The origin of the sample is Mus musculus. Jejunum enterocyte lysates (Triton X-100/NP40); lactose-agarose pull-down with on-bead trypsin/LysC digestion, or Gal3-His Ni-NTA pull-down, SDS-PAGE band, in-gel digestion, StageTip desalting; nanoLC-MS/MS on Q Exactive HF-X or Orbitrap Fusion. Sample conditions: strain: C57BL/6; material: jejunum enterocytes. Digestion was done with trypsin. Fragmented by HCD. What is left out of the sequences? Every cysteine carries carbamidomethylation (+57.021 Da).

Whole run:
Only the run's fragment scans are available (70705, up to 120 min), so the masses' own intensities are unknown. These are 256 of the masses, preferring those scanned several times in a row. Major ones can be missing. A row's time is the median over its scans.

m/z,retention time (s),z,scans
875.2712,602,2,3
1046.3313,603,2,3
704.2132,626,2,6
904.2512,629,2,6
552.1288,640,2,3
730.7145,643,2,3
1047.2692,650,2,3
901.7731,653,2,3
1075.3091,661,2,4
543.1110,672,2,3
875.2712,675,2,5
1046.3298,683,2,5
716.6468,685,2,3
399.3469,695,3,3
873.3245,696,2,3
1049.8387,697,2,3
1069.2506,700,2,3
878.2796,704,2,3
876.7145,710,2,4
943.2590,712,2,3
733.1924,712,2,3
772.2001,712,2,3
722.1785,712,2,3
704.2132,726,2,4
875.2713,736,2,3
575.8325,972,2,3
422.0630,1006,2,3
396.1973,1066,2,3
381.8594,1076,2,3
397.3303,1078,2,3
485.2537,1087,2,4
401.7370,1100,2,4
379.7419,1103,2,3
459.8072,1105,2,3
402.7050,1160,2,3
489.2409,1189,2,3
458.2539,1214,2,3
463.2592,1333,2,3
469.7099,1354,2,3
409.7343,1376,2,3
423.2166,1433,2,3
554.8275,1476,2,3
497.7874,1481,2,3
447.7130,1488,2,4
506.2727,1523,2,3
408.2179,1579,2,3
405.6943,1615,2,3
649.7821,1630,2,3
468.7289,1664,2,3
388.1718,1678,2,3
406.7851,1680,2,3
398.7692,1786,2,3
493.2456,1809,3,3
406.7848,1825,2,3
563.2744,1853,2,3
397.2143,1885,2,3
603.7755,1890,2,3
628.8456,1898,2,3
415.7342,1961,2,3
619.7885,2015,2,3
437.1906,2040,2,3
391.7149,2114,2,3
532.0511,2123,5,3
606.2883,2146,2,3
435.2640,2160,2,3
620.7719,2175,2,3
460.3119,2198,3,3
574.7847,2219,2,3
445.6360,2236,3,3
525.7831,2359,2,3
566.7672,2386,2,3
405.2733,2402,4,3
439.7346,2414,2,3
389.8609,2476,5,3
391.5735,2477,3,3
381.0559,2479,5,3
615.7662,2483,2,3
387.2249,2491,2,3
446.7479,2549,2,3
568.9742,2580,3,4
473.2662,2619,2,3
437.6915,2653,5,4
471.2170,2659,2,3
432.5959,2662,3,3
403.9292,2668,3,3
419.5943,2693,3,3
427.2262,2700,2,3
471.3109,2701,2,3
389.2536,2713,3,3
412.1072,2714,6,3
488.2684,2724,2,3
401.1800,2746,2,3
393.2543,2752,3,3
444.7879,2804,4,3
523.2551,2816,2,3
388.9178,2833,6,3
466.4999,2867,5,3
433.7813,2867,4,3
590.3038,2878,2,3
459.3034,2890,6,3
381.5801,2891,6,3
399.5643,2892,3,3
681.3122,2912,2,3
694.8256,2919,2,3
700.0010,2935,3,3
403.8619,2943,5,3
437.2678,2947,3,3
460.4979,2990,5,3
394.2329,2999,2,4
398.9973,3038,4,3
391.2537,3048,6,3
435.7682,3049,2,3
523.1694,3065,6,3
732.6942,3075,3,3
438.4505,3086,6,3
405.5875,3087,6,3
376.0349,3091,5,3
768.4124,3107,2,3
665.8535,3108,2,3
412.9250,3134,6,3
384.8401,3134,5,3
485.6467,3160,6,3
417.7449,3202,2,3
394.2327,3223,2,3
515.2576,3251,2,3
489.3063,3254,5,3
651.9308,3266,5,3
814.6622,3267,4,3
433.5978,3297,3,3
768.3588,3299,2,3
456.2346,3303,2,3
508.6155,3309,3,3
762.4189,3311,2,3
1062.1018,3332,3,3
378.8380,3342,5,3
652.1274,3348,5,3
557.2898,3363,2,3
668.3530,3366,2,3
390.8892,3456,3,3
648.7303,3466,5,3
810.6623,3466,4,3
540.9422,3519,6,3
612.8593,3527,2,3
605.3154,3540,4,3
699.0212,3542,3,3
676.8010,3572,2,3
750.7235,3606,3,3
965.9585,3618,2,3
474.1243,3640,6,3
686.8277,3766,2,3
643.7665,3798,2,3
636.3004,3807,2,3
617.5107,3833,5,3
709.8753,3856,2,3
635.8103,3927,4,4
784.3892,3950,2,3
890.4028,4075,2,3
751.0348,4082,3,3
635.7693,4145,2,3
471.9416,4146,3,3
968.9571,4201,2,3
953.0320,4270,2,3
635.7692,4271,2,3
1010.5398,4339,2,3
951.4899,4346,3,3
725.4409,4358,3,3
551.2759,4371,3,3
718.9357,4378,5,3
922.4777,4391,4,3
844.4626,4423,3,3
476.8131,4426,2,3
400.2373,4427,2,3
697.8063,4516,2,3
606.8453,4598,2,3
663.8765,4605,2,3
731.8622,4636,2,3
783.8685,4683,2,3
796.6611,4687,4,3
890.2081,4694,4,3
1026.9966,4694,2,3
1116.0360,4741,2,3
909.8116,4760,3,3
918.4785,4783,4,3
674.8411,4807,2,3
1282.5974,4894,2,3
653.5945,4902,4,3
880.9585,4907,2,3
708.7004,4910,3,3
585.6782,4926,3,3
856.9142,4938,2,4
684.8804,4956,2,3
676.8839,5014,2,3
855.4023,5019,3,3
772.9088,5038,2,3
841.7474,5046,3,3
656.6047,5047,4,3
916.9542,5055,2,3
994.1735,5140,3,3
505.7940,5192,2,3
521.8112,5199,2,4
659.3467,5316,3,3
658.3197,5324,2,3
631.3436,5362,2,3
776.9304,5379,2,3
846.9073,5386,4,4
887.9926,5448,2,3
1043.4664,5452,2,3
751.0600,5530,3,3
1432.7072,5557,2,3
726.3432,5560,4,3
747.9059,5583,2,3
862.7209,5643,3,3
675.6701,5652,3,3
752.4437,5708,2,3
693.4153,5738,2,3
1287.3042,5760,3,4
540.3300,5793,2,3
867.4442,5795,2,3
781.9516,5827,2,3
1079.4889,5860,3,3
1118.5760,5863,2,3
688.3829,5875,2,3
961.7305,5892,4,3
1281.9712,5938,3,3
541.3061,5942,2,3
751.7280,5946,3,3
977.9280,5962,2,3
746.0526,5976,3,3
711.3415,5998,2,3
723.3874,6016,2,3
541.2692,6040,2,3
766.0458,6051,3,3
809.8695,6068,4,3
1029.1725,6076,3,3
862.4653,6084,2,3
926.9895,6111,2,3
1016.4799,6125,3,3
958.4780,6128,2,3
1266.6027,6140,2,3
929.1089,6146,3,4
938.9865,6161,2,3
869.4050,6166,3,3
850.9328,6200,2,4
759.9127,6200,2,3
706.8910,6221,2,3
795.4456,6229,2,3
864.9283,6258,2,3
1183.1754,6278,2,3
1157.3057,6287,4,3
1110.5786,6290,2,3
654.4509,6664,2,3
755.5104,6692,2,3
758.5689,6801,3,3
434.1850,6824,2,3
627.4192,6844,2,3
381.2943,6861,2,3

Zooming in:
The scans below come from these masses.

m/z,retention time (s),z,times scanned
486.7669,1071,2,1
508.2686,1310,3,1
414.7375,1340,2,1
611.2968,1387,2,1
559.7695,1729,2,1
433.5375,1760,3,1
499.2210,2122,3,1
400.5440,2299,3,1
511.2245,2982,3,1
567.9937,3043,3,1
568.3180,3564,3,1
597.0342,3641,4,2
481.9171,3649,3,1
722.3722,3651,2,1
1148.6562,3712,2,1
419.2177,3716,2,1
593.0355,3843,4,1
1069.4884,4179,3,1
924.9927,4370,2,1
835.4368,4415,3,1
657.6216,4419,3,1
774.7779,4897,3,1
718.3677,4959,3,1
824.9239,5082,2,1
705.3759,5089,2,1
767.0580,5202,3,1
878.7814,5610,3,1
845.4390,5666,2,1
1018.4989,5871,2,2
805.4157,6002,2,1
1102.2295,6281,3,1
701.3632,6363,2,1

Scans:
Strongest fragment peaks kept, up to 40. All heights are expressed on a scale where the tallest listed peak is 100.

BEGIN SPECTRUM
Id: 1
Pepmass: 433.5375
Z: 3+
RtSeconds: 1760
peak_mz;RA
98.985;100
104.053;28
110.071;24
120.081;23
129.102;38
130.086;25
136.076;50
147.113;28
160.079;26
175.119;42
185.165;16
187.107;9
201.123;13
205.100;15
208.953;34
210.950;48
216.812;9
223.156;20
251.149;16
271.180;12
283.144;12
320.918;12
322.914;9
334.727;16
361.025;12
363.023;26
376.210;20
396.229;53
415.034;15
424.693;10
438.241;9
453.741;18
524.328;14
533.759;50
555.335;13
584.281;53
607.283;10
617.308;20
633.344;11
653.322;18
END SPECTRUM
Possible peptides:
- MTCDSYPIRR (0.99)
Ion assignments: 104.053: immonium M, 136.076: immonium Y, 175.119: y1, 205.100: a2, 271.180: y4 2+, 396.229: y6 2+, 453.741: y7 2+, 524.328: y4-NH3, 533.759: y8 2+, 584.281: y9 2+

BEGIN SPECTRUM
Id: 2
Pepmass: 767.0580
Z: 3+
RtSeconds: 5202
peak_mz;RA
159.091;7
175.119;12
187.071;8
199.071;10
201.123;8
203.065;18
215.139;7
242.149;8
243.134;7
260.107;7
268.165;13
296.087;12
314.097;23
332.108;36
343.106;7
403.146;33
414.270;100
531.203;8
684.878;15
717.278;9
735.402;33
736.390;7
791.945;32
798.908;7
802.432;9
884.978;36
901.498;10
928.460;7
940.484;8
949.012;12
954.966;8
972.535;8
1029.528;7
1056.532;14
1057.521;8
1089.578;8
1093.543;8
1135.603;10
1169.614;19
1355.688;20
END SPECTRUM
Possible peptides:
- [Acetyl]-SSDAQWLTAEERDQLIPGLK (0.90)
Ion assignments: 159.091: immonium W, 187.071: internal DA, 199.071: b2-H2O, 203.065: internal SD, 215.139: internal LT, 242.149: internal QL, 268.165: internal IPG, 314.097: b3-H2O, 332.108: b3, 403.146: b4, 414.270: y4, 531.203: b5, 684.878: y12 2+, 717.278: b6, 735.402: y13 2+, 791.945: y14 2+, 884.978: y15 2+, 949.012: y16 2+

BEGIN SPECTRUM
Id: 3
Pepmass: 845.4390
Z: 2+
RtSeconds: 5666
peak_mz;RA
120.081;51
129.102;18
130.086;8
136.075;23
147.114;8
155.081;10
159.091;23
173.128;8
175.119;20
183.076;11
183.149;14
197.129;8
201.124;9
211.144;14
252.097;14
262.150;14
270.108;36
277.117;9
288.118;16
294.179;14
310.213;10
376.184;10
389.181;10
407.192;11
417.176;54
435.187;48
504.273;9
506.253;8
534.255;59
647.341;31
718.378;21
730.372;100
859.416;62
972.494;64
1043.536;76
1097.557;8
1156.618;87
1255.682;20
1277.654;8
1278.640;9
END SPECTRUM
Possible peptides:
- [Acetyl]-ASSFVLALEPELESR (0.90)
Ion assignments: 120.081: immonium F, 175.119: y1, 183.076: b2-H2O, 262.150: y2, 270.108: b3-H2O, 288.118: b3, 407.192: a4, 417.176: b4-H2O, 435.187: b4, 504.273: y4, 534.255: b5, 647.341: b6, 718.378: b7, 730.372: y6, 859.416: y7, 972.494: y8, 1043.536: y9, 1156.618: y10, 1255.682: y11

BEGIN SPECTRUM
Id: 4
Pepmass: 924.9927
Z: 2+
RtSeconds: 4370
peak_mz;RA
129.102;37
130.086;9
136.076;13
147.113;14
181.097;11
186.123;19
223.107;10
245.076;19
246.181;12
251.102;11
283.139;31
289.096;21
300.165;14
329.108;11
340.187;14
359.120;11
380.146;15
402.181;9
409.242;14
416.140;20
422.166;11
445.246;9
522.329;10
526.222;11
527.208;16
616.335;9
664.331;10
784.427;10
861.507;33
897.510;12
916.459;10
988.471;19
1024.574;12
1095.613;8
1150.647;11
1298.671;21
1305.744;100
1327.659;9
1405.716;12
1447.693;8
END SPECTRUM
Possible peptides:
- DENGKPLAYPLEIYVK (0.99)
Ion assignments: 129.102: y1-H2O, 130.086: y1-NH3, 136.076: immonium Y, 147.113: y1, 186.123: internal GK, 245.076: b2, 246.181: y2, 300.165: internal NGK, 340.187: internal PLE, 359.120: b3, 409.242: y3, 416.140: b4, 445.246: internal PLAY, 522.329: y4, 526.222: b5-H2O, 527.208: b5-NH3, 616.335: internal PLEIY, 664.331: b12 2+, 861.507: y7, 988.471: b9, 1024.574: y8, 1095.613: y9, 1305.744: y11, 1327.659: b12

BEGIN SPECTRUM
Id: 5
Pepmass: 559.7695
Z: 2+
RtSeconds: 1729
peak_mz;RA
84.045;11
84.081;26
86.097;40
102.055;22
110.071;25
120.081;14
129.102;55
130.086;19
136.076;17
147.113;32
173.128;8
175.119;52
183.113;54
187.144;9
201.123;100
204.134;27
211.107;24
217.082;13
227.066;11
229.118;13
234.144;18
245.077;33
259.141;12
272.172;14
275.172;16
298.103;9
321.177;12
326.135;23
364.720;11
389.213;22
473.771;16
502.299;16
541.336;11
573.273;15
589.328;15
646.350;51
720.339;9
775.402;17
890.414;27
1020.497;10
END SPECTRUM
Possible peptides:
- EVDEGSLNAGK (0.99)
Ion assignments: 84.045: immonium E-H2O, 84.081: immonium K-NH3, 86.097: immonium L/I, 102.055: a1, 129.102: y1-H2O, 130.086: y1-NH3, 147.113: y1, 201.123: a2, 204.134: y2, 211.107: b2-H2O, 217.082: internal DE-CO, 227.066: internal DE-H2O, 229.118: b2, 245.077: internal DE, 275.172: y3, 326.135: b3-H2O, 389.213: y4, 502.299: y5, 589.328: y6, 646.350: y7, 775.402: y8, 890.414: y9

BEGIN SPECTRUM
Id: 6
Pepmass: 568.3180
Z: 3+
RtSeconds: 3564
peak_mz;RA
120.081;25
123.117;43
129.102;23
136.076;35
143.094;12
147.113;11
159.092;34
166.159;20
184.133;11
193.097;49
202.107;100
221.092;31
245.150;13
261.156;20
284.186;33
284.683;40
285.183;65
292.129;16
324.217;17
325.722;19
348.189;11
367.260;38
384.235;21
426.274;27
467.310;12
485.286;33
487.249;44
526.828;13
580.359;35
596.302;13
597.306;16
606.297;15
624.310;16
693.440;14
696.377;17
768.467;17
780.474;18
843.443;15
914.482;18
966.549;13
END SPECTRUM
Possible peptides:
- NRLPVLSWIHPENK (0.99)
Ion assignments: 129.102: y1-H2O, 147.113: y1, 159.092: immonium W, 261.156: y2, 384.235: b3, 487.249: y4, 580.359: b5, 606.297: y5-H2O, 624.310: y5, 693.440: b6, 780.474: b7, 966.549: b8

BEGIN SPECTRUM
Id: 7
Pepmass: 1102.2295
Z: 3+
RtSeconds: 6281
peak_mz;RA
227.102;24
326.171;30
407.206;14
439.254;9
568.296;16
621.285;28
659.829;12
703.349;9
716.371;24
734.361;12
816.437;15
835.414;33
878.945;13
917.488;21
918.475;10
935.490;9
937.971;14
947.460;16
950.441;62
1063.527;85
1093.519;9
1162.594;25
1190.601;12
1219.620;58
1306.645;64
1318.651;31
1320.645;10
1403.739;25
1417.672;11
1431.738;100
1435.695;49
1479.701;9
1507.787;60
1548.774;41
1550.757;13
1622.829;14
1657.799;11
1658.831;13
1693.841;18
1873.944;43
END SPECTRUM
Possible peptides:
- SYRPAQLTWSQLPEVLESGVLDTLSTEER (0.99)
Ion assignments: 227.102: internal PE, 326.171: internal PEV, 407.206: b3, 439.254: internal LPEV, 568.296: internal PEVLE, 621.285: y5, 659.829: b11 2+, 703.349: b6, 716.371: b12 2+, 734.361: y6, 816.437: b7, 835.414: y7, 878.945: b15 2+, 917.488: b8, 935.490: b16 2+, 950.441: y8, 1063.527: y9, 1162.594: y10, 1190.601: b10, 1219.620: y11, 1306.645: y12, 1318.651: b11, 1403.739: a12, 1417.672: y13-H2O, 1431.738: b12, 1435.695: y13, 1548.774: y14, 1873.944: y17

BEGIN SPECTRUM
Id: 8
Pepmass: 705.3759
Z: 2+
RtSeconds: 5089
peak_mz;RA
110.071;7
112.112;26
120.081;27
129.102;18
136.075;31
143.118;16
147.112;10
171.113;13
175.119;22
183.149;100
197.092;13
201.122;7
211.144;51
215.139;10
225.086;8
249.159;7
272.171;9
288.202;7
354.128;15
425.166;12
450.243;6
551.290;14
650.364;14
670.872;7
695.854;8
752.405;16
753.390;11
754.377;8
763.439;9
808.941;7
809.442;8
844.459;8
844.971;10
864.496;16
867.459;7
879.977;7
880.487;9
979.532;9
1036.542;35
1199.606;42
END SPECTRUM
Possible peptides:
- [Delta:H(2)C(2)]-ALYGDTLVTGFAR (0.75)
Ion assignments: 120.081: immonium F, 136.075: immonium Y, 175.119: y1, 183.149: a2, 201.122: internal VT, 211.144: b2, 215.139: internal TL, 450.243: y4, 551.290: y5, 650.364: y6, 763.439: y7, 864.496: y8, 979.532: y9, 1036.542: y10, 1199.606: y11

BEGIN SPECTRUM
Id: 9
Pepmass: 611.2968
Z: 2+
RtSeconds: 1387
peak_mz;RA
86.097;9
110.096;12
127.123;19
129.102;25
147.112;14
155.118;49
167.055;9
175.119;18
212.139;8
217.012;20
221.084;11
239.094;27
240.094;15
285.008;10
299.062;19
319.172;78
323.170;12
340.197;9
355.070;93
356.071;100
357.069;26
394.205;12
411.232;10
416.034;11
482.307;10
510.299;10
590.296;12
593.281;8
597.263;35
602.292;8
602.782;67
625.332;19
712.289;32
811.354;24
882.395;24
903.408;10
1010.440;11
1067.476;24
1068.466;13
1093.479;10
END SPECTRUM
Possible peptides:
- [Delta:H(2)C(2)]-KGQAVDYDGSR (0.90)
Ion assignments: 127.123: a1, 155.118: b1, 175.119: y1, 212.139: b2, 319.172: y3, 323.170: b3-NH3, 340.197: b3, 394.205: b4-NH3, 411.232: b4, 482.307: a5, 510.299: b5, 597.263: y5, 602.292: p-H2O 2+, 602.782: p-NH3 2+, 625.332: b6, 712.289: y6, 811.354: y7, 882.395: y8, 1067.476: y10

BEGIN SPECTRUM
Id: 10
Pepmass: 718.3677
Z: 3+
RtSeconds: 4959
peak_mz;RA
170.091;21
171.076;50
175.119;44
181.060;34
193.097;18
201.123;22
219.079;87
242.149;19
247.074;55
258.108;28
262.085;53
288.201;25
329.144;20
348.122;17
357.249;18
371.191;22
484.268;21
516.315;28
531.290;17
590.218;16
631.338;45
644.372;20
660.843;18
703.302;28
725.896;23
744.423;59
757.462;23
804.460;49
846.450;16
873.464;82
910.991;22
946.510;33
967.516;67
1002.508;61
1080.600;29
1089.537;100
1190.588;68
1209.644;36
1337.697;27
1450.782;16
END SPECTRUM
Possible peptides:
- NM[Oxidation]AEQIIQEIYSQVQSKK (0.99)
Ion assignments: 262.085: b2, 329.144: internal AEQ, 348.122: internal M[Oxidation]AE, 371.191: internal EQI, 484.268: y8 2+, 590.218: b5, 631.338: y16 3+, 660.843: y11-NH3 2+, 703.302: b6, 725.896: y12 2+, 804.460: y7, 910.991: y15 2+, 946.510: y16 2+, 967.516: y8, 1080.600: y9, 1209.644: y10, 1337.697: y11, 1450.782: y12

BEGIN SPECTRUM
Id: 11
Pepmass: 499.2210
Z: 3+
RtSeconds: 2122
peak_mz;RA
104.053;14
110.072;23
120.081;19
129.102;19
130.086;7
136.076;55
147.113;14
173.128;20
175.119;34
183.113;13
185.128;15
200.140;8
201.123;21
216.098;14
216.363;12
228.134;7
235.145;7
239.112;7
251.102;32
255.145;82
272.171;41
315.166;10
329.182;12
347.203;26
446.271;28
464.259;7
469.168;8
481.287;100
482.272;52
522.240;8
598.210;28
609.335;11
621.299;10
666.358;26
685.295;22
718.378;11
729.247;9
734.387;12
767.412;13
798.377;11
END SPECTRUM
Possible peptides:
- HTDDEMTGYVATR (0.99)
Ion assignments: 104.053: immonium M, 110.072: immonium H, 136.076: immonium Y, 175.119: y1, 239.112: b2, 347.203: y3, 446.271: y4, 469.168: b4, 598.210: b5, 609.335: y5, 666.358: y6, 729.247: b6

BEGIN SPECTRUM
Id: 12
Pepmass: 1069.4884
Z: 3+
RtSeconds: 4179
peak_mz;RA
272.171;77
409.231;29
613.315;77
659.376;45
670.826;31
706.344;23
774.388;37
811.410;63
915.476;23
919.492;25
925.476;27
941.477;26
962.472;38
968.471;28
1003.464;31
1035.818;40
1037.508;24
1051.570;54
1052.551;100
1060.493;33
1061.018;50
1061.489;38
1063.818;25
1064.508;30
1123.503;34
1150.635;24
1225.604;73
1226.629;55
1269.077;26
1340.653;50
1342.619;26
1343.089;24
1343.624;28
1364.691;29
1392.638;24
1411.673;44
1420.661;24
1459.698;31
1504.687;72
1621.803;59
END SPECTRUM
Possible peptides: no confident match

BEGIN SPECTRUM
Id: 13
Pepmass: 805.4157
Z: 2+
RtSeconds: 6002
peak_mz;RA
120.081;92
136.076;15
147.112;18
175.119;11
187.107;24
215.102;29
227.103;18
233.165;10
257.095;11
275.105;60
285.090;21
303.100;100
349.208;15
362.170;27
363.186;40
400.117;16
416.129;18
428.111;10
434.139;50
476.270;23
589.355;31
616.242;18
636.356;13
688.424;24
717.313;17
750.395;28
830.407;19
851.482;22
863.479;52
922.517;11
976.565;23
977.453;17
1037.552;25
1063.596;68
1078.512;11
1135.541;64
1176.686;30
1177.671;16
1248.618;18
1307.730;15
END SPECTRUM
Possible peptides:
- [Acetyl]-EMMLSIINSSITTK (0.75)
Ion assignments: 147.112: y1, 275.105: a2, 285.090: b2-H2O, 303.100: b2, 349.208: y3, 416.129: b3-H2O, 434.139: b3, 616.242: b5-H2O, 636.356: y6, 750.395: y7, 863.479: y8, 976.565: y9, 1063.596: y10, 1176.686: y11, 1307.730: y12

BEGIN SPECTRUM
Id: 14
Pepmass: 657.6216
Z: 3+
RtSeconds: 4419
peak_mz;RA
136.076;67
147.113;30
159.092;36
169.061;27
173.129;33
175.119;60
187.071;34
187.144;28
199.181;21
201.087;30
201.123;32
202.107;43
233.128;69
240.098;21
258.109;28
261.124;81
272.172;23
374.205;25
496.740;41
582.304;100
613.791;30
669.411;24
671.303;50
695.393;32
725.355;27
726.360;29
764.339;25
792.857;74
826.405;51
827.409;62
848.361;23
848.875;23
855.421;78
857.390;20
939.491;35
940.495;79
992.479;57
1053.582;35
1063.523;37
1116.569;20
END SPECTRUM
Possible peptides:
- EGAEGWDYAHCLPYFR (0.99)
Ion assignments: 136.076: immonium Y, 159.092: immonium W, 169.061: b2-H2O, 175.119: y1, 187.071: b2, 201.087: internal AE, 233.128: internal PY-CO, 240.098: b3-H2O, 258.109: b3, 261.124: internal PY, 374.205: internal LPY, 496.740: y7 2+, 582.304: y4, 613.791: y9 2+, 671.303: y10 2+, 695.393: y5, 764.339: y11 2+, 792.857: y12 2+, 848.361: y13-H2O 2+, 848.875: y13-NH3 2+, 855.421: y6, 857.390: y13 2+, 992.479: y7, 1063.523: y8

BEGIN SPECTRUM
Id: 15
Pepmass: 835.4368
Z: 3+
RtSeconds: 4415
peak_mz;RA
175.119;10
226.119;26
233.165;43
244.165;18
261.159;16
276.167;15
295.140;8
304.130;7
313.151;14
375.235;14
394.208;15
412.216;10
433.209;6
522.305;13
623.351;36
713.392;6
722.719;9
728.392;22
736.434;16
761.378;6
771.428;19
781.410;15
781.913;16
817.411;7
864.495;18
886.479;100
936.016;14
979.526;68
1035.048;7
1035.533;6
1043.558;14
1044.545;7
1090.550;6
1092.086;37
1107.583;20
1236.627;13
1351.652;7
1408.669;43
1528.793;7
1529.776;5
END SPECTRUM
Possible peptides:
- ASYPQSVPIPFRGDYIGLQGNPK (0.90)
Ion assignments: 244.165: y2, 295.140: internal PQS-H2O, 304.130: b3-H2O, 313.151: internal PQS, 412.216: internal PQSV, 713.392: y7, 728.392: y20 3+, 781.410: y14 2+, 781.913: y14 2+ M+1, 886.479: y16 2+, 936.016: y17 2+, 979.526: y18 2+, 1035.048: y19-NH3 2+, 1043.558: y19 2+, 1092.086: y20 2+

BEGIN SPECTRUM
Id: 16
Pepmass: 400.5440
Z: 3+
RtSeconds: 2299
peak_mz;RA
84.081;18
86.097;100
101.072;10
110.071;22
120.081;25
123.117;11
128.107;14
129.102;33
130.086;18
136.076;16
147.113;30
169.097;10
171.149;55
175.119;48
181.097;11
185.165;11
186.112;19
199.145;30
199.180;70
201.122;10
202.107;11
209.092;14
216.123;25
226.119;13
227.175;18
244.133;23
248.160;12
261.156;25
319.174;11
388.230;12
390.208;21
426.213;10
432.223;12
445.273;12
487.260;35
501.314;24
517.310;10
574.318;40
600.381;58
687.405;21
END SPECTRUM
Possible peptides:
- [Delta:H(2)C(2)]-VYHSSLPASGR (0.80)
Ion assignments: 86.097: immonium L/I, 110.071: immonium H, 136.076: immonium Y, 175.119: y1, 244.133: y5 2+, 261.156: a2, 319.174: y3, 390.208: y4, 426.213: b3, 432.223: b8-H2O 2+, 487.260: y5

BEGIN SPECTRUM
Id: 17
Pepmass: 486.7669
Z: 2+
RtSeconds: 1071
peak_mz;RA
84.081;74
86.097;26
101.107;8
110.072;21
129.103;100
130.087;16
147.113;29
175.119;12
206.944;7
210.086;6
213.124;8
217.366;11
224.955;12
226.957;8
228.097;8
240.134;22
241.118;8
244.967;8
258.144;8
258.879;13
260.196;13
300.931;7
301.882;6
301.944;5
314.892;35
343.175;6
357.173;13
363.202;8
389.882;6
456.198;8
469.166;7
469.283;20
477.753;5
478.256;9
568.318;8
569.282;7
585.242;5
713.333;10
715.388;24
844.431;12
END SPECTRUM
Possible peptides:
- KEFGGGHIK (0.99)
Ion assignments: 84.081: immonium K-NH3, 86.097: immonium L/I, 101.107: a1, 110.072: immonium H, 129.103: y1-H2O, 130.087: y1-NH3, 147.113: y1, 240.134: b2-H2O, 241.118: b2-NH3, 258.144: b2, 260.196: y2, 357.173: b7 2+, 478.256: p-NH3 2+, 568.318: y6, 713.333: b7, 715.388: y7, 844.431: y8

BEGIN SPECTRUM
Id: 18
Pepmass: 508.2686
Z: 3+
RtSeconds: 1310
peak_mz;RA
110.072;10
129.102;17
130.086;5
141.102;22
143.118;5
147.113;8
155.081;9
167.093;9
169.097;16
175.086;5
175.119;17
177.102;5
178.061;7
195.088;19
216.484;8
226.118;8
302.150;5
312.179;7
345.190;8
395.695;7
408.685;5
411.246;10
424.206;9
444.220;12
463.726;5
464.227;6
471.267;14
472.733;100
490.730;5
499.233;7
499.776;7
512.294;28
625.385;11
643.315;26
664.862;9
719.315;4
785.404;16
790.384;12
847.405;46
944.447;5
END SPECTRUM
Possible peptides:
- GHSKSIQCLTVHR (0.99)
Ion assignments: 110.072: immonium H, 167.093: a2, 175.119: y1, 195.088: b2, 312.179: y2, 411.246: y3, 512.294: y4, 625.385: y5, 664.862: y11 2+, 785.404: y6

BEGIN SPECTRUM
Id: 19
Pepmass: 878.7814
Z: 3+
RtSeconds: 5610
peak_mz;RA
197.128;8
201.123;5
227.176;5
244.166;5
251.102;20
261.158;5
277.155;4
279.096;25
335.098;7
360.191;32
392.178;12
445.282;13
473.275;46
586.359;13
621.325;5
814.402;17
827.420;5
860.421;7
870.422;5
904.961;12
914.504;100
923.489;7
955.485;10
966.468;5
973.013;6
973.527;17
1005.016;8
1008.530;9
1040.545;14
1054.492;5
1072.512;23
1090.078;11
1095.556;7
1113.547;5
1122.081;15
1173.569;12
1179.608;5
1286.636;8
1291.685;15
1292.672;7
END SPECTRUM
Possible peptides:
- DYIYAVTPLLEDALM[Oxidation]DRDLVHR (0.90)
Ion assignments: 251.102: a2, 279.096: b2, 392.178: b3, 621.325: y10 2+, 904.961: y15 2+, 923.489: y16-CH4SO 2+, 955.485: y16 2+, 1005.016: y17 2+, 1040.545: y18 2+, 1090.078: y19-CH4SO 2+, 1113.547: y19-NH3 2+, 1122.081: y19 2+

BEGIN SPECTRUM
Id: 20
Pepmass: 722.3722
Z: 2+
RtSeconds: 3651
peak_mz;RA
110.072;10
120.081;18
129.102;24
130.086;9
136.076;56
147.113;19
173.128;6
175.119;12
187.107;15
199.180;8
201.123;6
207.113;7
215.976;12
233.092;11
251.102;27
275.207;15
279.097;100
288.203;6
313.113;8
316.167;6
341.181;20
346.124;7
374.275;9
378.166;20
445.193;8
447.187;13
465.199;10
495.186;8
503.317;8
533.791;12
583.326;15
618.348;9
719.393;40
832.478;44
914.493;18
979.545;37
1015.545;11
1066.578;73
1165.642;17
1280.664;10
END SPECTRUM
Possible peptides:
- YDVSFITDEVKK (0.99)
Ion assignments: 120.081: immonium F, 129.102: y1-H2O, 130.086: y1-NH3, 136.076: immonium Y, 147.113: y1, 187.107: internal VS, 251.102: a2, 275.207: y2, 279.097: b2, 346.124: internal TDE, 374.275: y3, 378.166: b3, 445.193: internal TDEV, 447.187: b4-H2O, 465.199: b4, 503.317: y4, 533.791: y9 2+, 583.326: y10 2+, 618.348: y5, 719.393: y6, 832.478: y7, 979.545: y8, 1066.578: y9, 1165.642: y10, 1280.664: y11

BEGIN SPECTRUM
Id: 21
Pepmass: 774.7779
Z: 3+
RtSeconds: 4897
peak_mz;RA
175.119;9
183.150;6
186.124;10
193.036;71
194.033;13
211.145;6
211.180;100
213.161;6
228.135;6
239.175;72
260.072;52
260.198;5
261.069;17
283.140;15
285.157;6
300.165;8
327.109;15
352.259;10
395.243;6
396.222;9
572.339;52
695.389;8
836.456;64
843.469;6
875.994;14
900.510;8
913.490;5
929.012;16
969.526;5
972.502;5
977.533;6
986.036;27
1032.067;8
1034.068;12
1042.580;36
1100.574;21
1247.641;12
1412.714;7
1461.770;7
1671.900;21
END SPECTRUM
Possible peptides:
- [Delta:H(2)C(2)]-LVINGKPITIFQERDPTNIK (0.85)
Ion assignments: 183.150: internal PI-CO, 186.124: internal GK, 211.145: internal PI, 211.180: a2, 213.161: internal VI, 228.135: internal IN, 239.175: b2, 260.198: y2, 285.157: internal ING, 300.165: internal NGK, 352.259: b3, 572.339: y5, 695.389: y18 3+, 836.456: y14 2+, 843.469: y7, 875.994: b15 2+, 900.510: y15 2+, 929.012: y16 2+, 972.502: y8, 977.533: y17-NH3 2+, 986.036: y17 2+, 1032.067: b18 2+, 1034.068: y18-NH3 2+, 1042.580: y18 2+, 1100.574: y9, 1247.641: y10, 1461.770: y12, 1671.900: y14

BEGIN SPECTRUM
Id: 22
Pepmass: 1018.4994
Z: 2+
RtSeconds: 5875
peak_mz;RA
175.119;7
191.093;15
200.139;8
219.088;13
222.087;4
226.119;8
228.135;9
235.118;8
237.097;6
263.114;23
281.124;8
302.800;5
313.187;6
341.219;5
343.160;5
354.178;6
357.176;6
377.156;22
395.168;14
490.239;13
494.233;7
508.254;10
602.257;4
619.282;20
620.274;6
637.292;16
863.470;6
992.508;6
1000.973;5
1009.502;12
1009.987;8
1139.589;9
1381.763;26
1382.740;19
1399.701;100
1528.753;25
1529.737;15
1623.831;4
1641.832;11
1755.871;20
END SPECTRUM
Possible peptides:
- [Acetyl]-THNLEPYFESFINNLR (0.90)
Ion assignments: 175.119: y1, 200.139: internal NL-CO, 228.135: internal NL, 263.114: b2-H2O, 281.124: b2, 357.176: internal NLE, 377.156: b3-H2O, 395.168: b3, 490.239: b4-H2O, 494.233: internal HNLE, 508.254: b4, 619.282: b5-H2O, 620.274: b5-NH3, 637.292: b5, 863.470: y7, 992.508: y8, 1009.502: p-H2O 2+, 1009.987: p-NH3 2+, 1139.589: y9, 1399.701: y11, 1528.753: y12, 1623.831: y13-H2O, 1641.832: y13, 1755.871: y14

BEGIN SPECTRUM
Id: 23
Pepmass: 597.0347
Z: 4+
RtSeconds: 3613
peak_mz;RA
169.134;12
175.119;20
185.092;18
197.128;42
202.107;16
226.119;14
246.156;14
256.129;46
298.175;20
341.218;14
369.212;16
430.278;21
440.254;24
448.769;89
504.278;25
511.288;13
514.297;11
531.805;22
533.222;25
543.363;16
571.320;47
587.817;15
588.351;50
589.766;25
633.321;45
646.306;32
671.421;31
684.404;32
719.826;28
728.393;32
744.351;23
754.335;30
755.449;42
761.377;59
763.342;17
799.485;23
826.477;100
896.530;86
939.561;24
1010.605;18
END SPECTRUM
Possible peptides:
- YERDSNYHLLM[Oxidation]SVQESLER (0.99)
Ion assignments: 175.119: y1, 504.278: y4, 533.222: b8 2+, 589.766: b9 2+, 633.321: y5, 646.306: b10 2+, 719.826: b11 2+, 744.351: y6-NH3, 754.335: b12-H2O 2+, 761.377: y6, 763.342: b12 2+
Further peaks fit a co-eluting peptide: SPAIAALGPIER, charge 2, m/z 597.84; its peaks: 185.092: b2, 256.129: b3, 369.212: b4, 440.254: b5, 511.288: b6, 514.297: y4, 571.320: y5, 684.404: y6, 826.477: y8, 939.561: y9, 1010.605: y10

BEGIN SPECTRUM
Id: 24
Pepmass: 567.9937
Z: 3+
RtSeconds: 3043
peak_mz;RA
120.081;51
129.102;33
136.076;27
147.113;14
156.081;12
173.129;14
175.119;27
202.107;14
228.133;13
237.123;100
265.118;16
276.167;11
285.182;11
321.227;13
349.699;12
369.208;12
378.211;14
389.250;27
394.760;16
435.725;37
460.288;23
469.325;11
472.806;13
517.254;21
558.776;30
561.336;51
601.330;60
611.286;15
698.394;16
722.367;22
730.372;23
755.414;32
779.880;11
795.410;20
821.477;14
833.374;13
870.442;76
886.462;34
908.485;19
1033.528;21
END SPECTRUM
Possible peptides:
- RALKTVFGVEPDLTR (0.99)
Ion assignments: 120.081: immonium F, 175.119: y1, 276.167: y2, 389.250: y3, 469.325: b4, 601.330: y5, 730.372: y6, 886.462: y8, 1033.528: y9

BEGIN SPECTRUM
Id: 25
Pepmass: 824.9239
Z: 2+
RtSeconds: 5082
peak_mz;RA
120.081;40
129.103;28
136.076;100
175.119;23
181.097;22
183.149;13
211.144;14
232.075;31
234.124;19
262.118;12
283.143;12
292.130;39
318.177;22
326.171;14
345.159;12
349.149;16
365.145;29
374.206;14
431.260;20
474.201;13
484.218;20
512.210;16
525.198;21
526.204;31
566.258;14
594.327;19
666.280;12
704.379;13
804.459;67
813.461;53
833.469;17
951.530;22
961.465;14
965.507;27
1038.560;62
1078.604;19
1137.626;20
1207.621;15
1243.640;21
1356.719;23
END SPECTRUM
Possible peptides:
- YSNFVSFPLYLNGK (0.99)
Ion assignments: 120.081: immonium F, 129.103: y1-H2O, 136.076: immonium Y, 183.149: internal PL-CO, 211.144: internal PL, 234.124: internal NF-CO, 262.118: internal NF, 318.177: y3, 349.149: internal SNF, 365.145: b3, 374.206: internal PLY, 431.260: y4, 484.218: a4, 512.210: b4, 594.327: y5, 804.459: y7, 951.530: y8, 1038.560: y9, 1137.626: y10

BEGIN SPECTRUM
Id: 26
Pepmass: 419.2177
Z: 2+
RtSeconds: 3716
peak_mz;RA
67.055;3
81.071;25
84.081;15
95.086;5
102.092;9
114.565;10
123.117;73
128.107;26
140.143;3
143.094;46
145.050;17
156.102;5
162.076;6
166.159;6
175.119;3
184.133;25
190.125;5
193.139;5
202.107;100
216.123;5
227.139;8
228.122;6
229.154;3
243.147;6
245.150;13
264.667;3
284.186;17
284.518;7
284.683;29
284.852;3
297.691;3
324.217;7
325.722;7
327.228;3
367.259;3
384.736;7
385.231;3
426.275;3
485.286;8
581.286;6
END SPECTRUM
Possible peptides: unidentified

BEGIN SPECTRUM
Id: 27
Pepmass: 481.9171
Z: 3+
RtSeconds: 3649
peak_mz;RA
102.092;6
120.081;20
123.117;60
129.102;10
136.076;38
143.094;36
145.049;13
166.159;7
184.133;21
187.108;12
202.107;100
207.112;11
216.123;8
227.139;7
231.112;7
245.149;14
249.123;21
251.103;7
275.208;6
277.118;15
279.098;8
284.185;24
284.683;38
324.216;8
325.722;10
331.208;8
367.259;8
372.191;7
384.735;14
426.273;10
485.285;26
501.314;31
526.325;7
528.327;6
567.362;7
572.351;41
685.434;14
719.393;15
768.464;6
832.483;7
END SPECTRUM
The same neutral mass as scan 20, at another charge and at about the same time. Recurring here: that scan's b2, y2, y6 and y7.
Possible peptides:
- YDVSFITDEVKK (0.90)
Ion assignments: 120.081: immonium F, 129.102: y1-H2O, 136.076: immonium Y, 251.103: a2, 275.208: y2, 279.098: b2, 719.393: y6, 832.483: y7

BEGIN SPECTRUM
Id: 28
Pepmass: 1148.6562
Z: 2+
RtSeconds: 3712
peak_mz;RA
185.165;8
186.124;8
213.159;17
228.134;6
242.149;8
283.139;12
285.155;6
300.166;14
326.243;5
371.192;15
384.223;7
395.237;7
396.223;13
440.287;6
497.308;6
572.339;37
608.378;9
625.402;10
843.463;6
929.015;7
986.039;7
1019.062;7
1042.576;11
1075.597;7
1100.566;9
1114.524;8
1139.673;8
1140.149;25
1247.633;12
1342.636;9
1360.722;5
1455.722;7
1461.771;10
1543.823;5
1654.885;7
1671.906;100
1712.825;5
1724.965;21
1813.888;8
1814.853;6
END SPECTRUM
Relative to scan 21, the neutral mass is about 26.01 Da lighter. The peaks in common include that scan's y7, y9, y10, y12, y14, y16 2+, y17 2+ and y18 2+. Moved by the same mass, divided by the ion's charge: scan 21's b2 to 213.159, b3 to 326.243, b18 2+ to 1019.062.
Possible peptides:
- LVINGKPITIFQERDPTNIK (0.99)
Ion assignments: 185.165: a2, 186.124: internal GK, 213.159: b2, 228.134: internal IN, 285.155: internal ING, 300.166: internal NGK, 326.243: b3, 384.223: internal VING, 440.287: b4, 497.308: b5, 572.339: y5, 608.378: b6-NH3, 625.402: b6, 843.463: y7, 929.015: y16 2+, 986.039: y17 2+, 1019.062: b18 2+, 1042.576: y18 2+, 1075.597: b19 2+, 1100.566: y9, 1140.149: p-NH3 2+, 1247.633: y10, 1360.722: y11, 1461.771: y12, 1654.885: y14-NH3, 1671.906: y14, 1724.965: b15
Further peaks fit a co-eluting peptide: IQEITEQLDITTSEYEKEK, charge 2, m/z 1149.07; its peaks: 242.149: b2, 371.192: b3, 1114.524: y9, 1342.636: y11, 1455.722: y12, 1712.825: y14

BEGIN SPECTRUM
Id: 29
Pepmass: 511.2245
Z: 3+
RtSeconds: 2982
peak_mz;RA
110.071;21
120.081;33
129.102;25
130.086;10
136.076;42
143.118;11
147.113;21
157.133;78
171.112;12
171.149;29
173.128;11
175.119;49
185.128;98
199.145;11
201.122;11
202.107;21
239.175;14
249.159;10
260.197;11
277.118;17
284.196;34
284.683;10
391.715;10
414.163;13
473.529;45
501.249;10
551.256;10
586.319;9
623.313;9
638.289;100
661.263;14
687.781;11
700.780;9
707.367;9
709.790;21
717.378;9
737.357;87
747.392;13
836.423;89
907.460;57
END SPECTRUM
Possible peptides:
- LPYTEEEEQLSR with a calcium ion in place of two protons (+37.947 Da); the site is not settled (0.40)
Ion assignments: 136.076: immonium Y, 175.119: y1, 473.529: y11 3+, 661.263: y10 2+, 700.780: y11-H2O 2+, 709.790: y11 2+

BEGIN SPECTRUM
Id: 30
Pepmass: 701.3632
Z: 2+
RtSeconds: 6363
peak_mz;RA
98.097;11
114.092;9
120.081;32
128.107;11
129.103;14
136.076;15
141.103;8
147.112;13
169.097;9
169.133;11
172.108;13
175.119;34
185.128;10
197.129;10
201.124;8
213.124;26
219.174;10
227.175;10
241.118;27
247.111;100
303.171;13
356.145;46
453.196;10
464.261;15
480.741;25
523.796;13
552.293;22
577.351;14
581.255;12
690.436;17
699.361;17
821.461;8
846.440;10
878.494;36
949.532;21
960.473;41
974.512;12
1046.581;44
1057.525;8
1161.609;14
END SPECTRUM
Possible peptides:
- [Delta:H(2)C(2)]-VDDPAGMLLAAFR (0.90)
Ion assignments: 98.097: a1, 120.081: immonium F, 141.103: internal PA-CO, 169.097: internal PA, 175.119: y1, 185.128: internal LA, 213.124: a2, 227.175: internal LL, 241.118: b2, 356.145: b3, 453.196: b4, 464.261: y4, 523.796: y10 2+, 577.351: y5, 581.255: b6, 690.436: y6, 821.461: y7, 878.494: y8, 949.532: y9, 1046.581: y10, 1161.609: y11

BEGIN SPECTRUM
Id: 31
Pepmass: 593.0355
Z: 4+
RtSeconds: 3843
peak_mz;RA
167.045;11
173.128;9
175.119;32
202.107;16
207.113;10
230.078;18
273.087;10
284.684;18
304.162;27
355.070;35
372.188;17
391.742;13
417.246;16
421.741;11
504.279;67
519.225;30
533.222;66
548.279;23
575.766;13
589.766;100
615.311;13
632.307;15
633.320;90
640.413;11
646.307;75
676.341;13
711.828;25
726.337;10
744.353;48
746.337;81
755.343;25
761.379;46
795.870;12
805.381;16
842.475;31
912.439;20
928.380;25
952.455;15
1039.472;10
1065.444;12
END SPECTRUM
Against scan 23, the neutral mass is about 16.00 Da lighter. The peaks in common include that scan's b8 2+, b9 2+, b10 2+, y1, y4, y5 and y6. Moved by the same mass, divided by the ion's charge: scan 23's b11 2+ to 711.828, b12 2+ to 755.343.
Possible peptides:
- YERDSNYHLLMSVQESLER (0.99)
Ion assignments: 175.119: y1, 304.162: y2, 372.188: y6-H2O 2+, 417.246: y3, 504.279: y4, 533.222: b8 2+, 589.766: b9 2+, 615.311: y5-H2O, 633.320: y5, 646.307: b10 2+, 711.828: b11 2+, 744.353: y6-NH3, 746.337: b12-H2O 2+, 755.343: b12 2+, 761.379: y6, 795.870: b13-H2O 2+, 928.380: b7, 952.455: y16-NH3 2+, 1065.444: b8

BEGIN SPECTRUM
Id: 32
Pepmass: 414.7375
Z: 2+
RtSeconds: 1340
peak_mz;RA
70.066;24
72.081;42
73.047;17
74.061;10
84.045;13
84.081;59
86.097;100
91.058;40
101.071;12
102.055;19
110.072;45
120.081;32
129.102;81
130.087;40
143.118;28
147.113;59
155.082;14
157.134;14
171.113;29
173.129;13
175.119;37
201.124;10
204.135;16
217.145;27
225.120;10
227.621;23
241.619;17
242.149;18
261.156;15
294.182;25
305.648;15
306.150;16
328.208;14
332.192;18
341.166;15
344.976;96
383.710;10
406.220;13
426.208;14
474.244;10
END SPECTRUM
Possible peptides:
- VAALNGQR (0.95)
Ion assignments: 72.081: immonium V, 84.045: immonium Q-NH3, 86.097: immonium L/I, 101.071: immonium Q, 143.118: a2, 171.113: b2, 175.119: y1, 242.149: b3, 406.220: p-NH3 2+, 474.244: y4

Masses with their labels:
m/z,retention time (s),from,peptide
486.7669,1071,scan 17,KEFGGGHIK
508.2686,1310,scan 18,GHSKSIQCLTVHR
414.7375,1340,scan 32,VAALNGQR
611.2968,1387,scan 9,[Delta:H(2)C(2)]-KGQAVDYDGSR
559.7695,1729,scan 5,EVDEGSLNAGK
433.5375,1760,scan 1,MTCDSYPIRR
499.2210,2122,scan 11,HTDDEMTGYVATR
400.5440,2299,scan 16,[Delta:H(2)C(2)]-VYHSSLPASGR (uncertain)
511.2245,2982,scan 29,"LPYTEEEEQLSR, carrying a calcium ion in place of two protons (+37.947 Da) at an undetermined site (only a guess)"
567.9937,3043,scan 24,RALKTVFGVEPDLTR
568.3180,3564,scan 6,NRLPVLSWIHPENK
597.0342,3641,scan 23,YERDSNYHLLM[Oxidation]SVQESLER
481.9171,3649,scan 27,YDVSFITDEVKK
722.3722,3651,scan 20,YDVSFITDEVKK
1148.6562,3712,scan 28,LVINGKPITIFQERDPTNIK
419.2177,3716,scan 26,not assigned
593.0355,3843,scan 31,YERDSNYHLLMSVQESLER
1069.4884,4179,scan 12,not assigned
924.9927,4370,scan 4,DENGKPLAYPLEIYVK
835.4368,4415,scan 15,ASYPQSVPIPFRGDYIGLQGNPK
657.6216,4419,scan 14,EGAEGWDYAHCLPYFR
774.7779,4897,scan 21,[Delta:H(2)C(2)]-LVINGKPITIFQERDPTNIK
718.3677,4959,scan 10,NM[Oxidation]AEQIIQEIYSQVQSKK
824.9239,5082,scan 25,YSNFVSFPLYLNGK
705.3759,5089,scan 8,[Delta:H(2)C(2)]-ALYGDTLVTGFAR (uncertain)
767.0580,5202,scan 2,[Acetyl]-SSDAQWLTAEERDQLIPGLK
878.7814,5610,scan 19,DYIYAVTPLLEDALM[Oxidation]DRDLVHR
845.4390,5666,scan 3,[Acetyl]-ASSFVLALEPELESR
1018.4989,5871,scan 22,[Acetyl]-THNLEPYFESFINNLR
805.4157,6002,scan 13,[Acetyl]-EMMLSIINSSITTK (uncertain)
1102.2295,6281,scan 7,SYRPAQLTWSQLPEVLESGVLDTLSTEER
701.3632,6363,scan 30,[Delta:H(2)C(2)]-VDDPAGMLLAAFR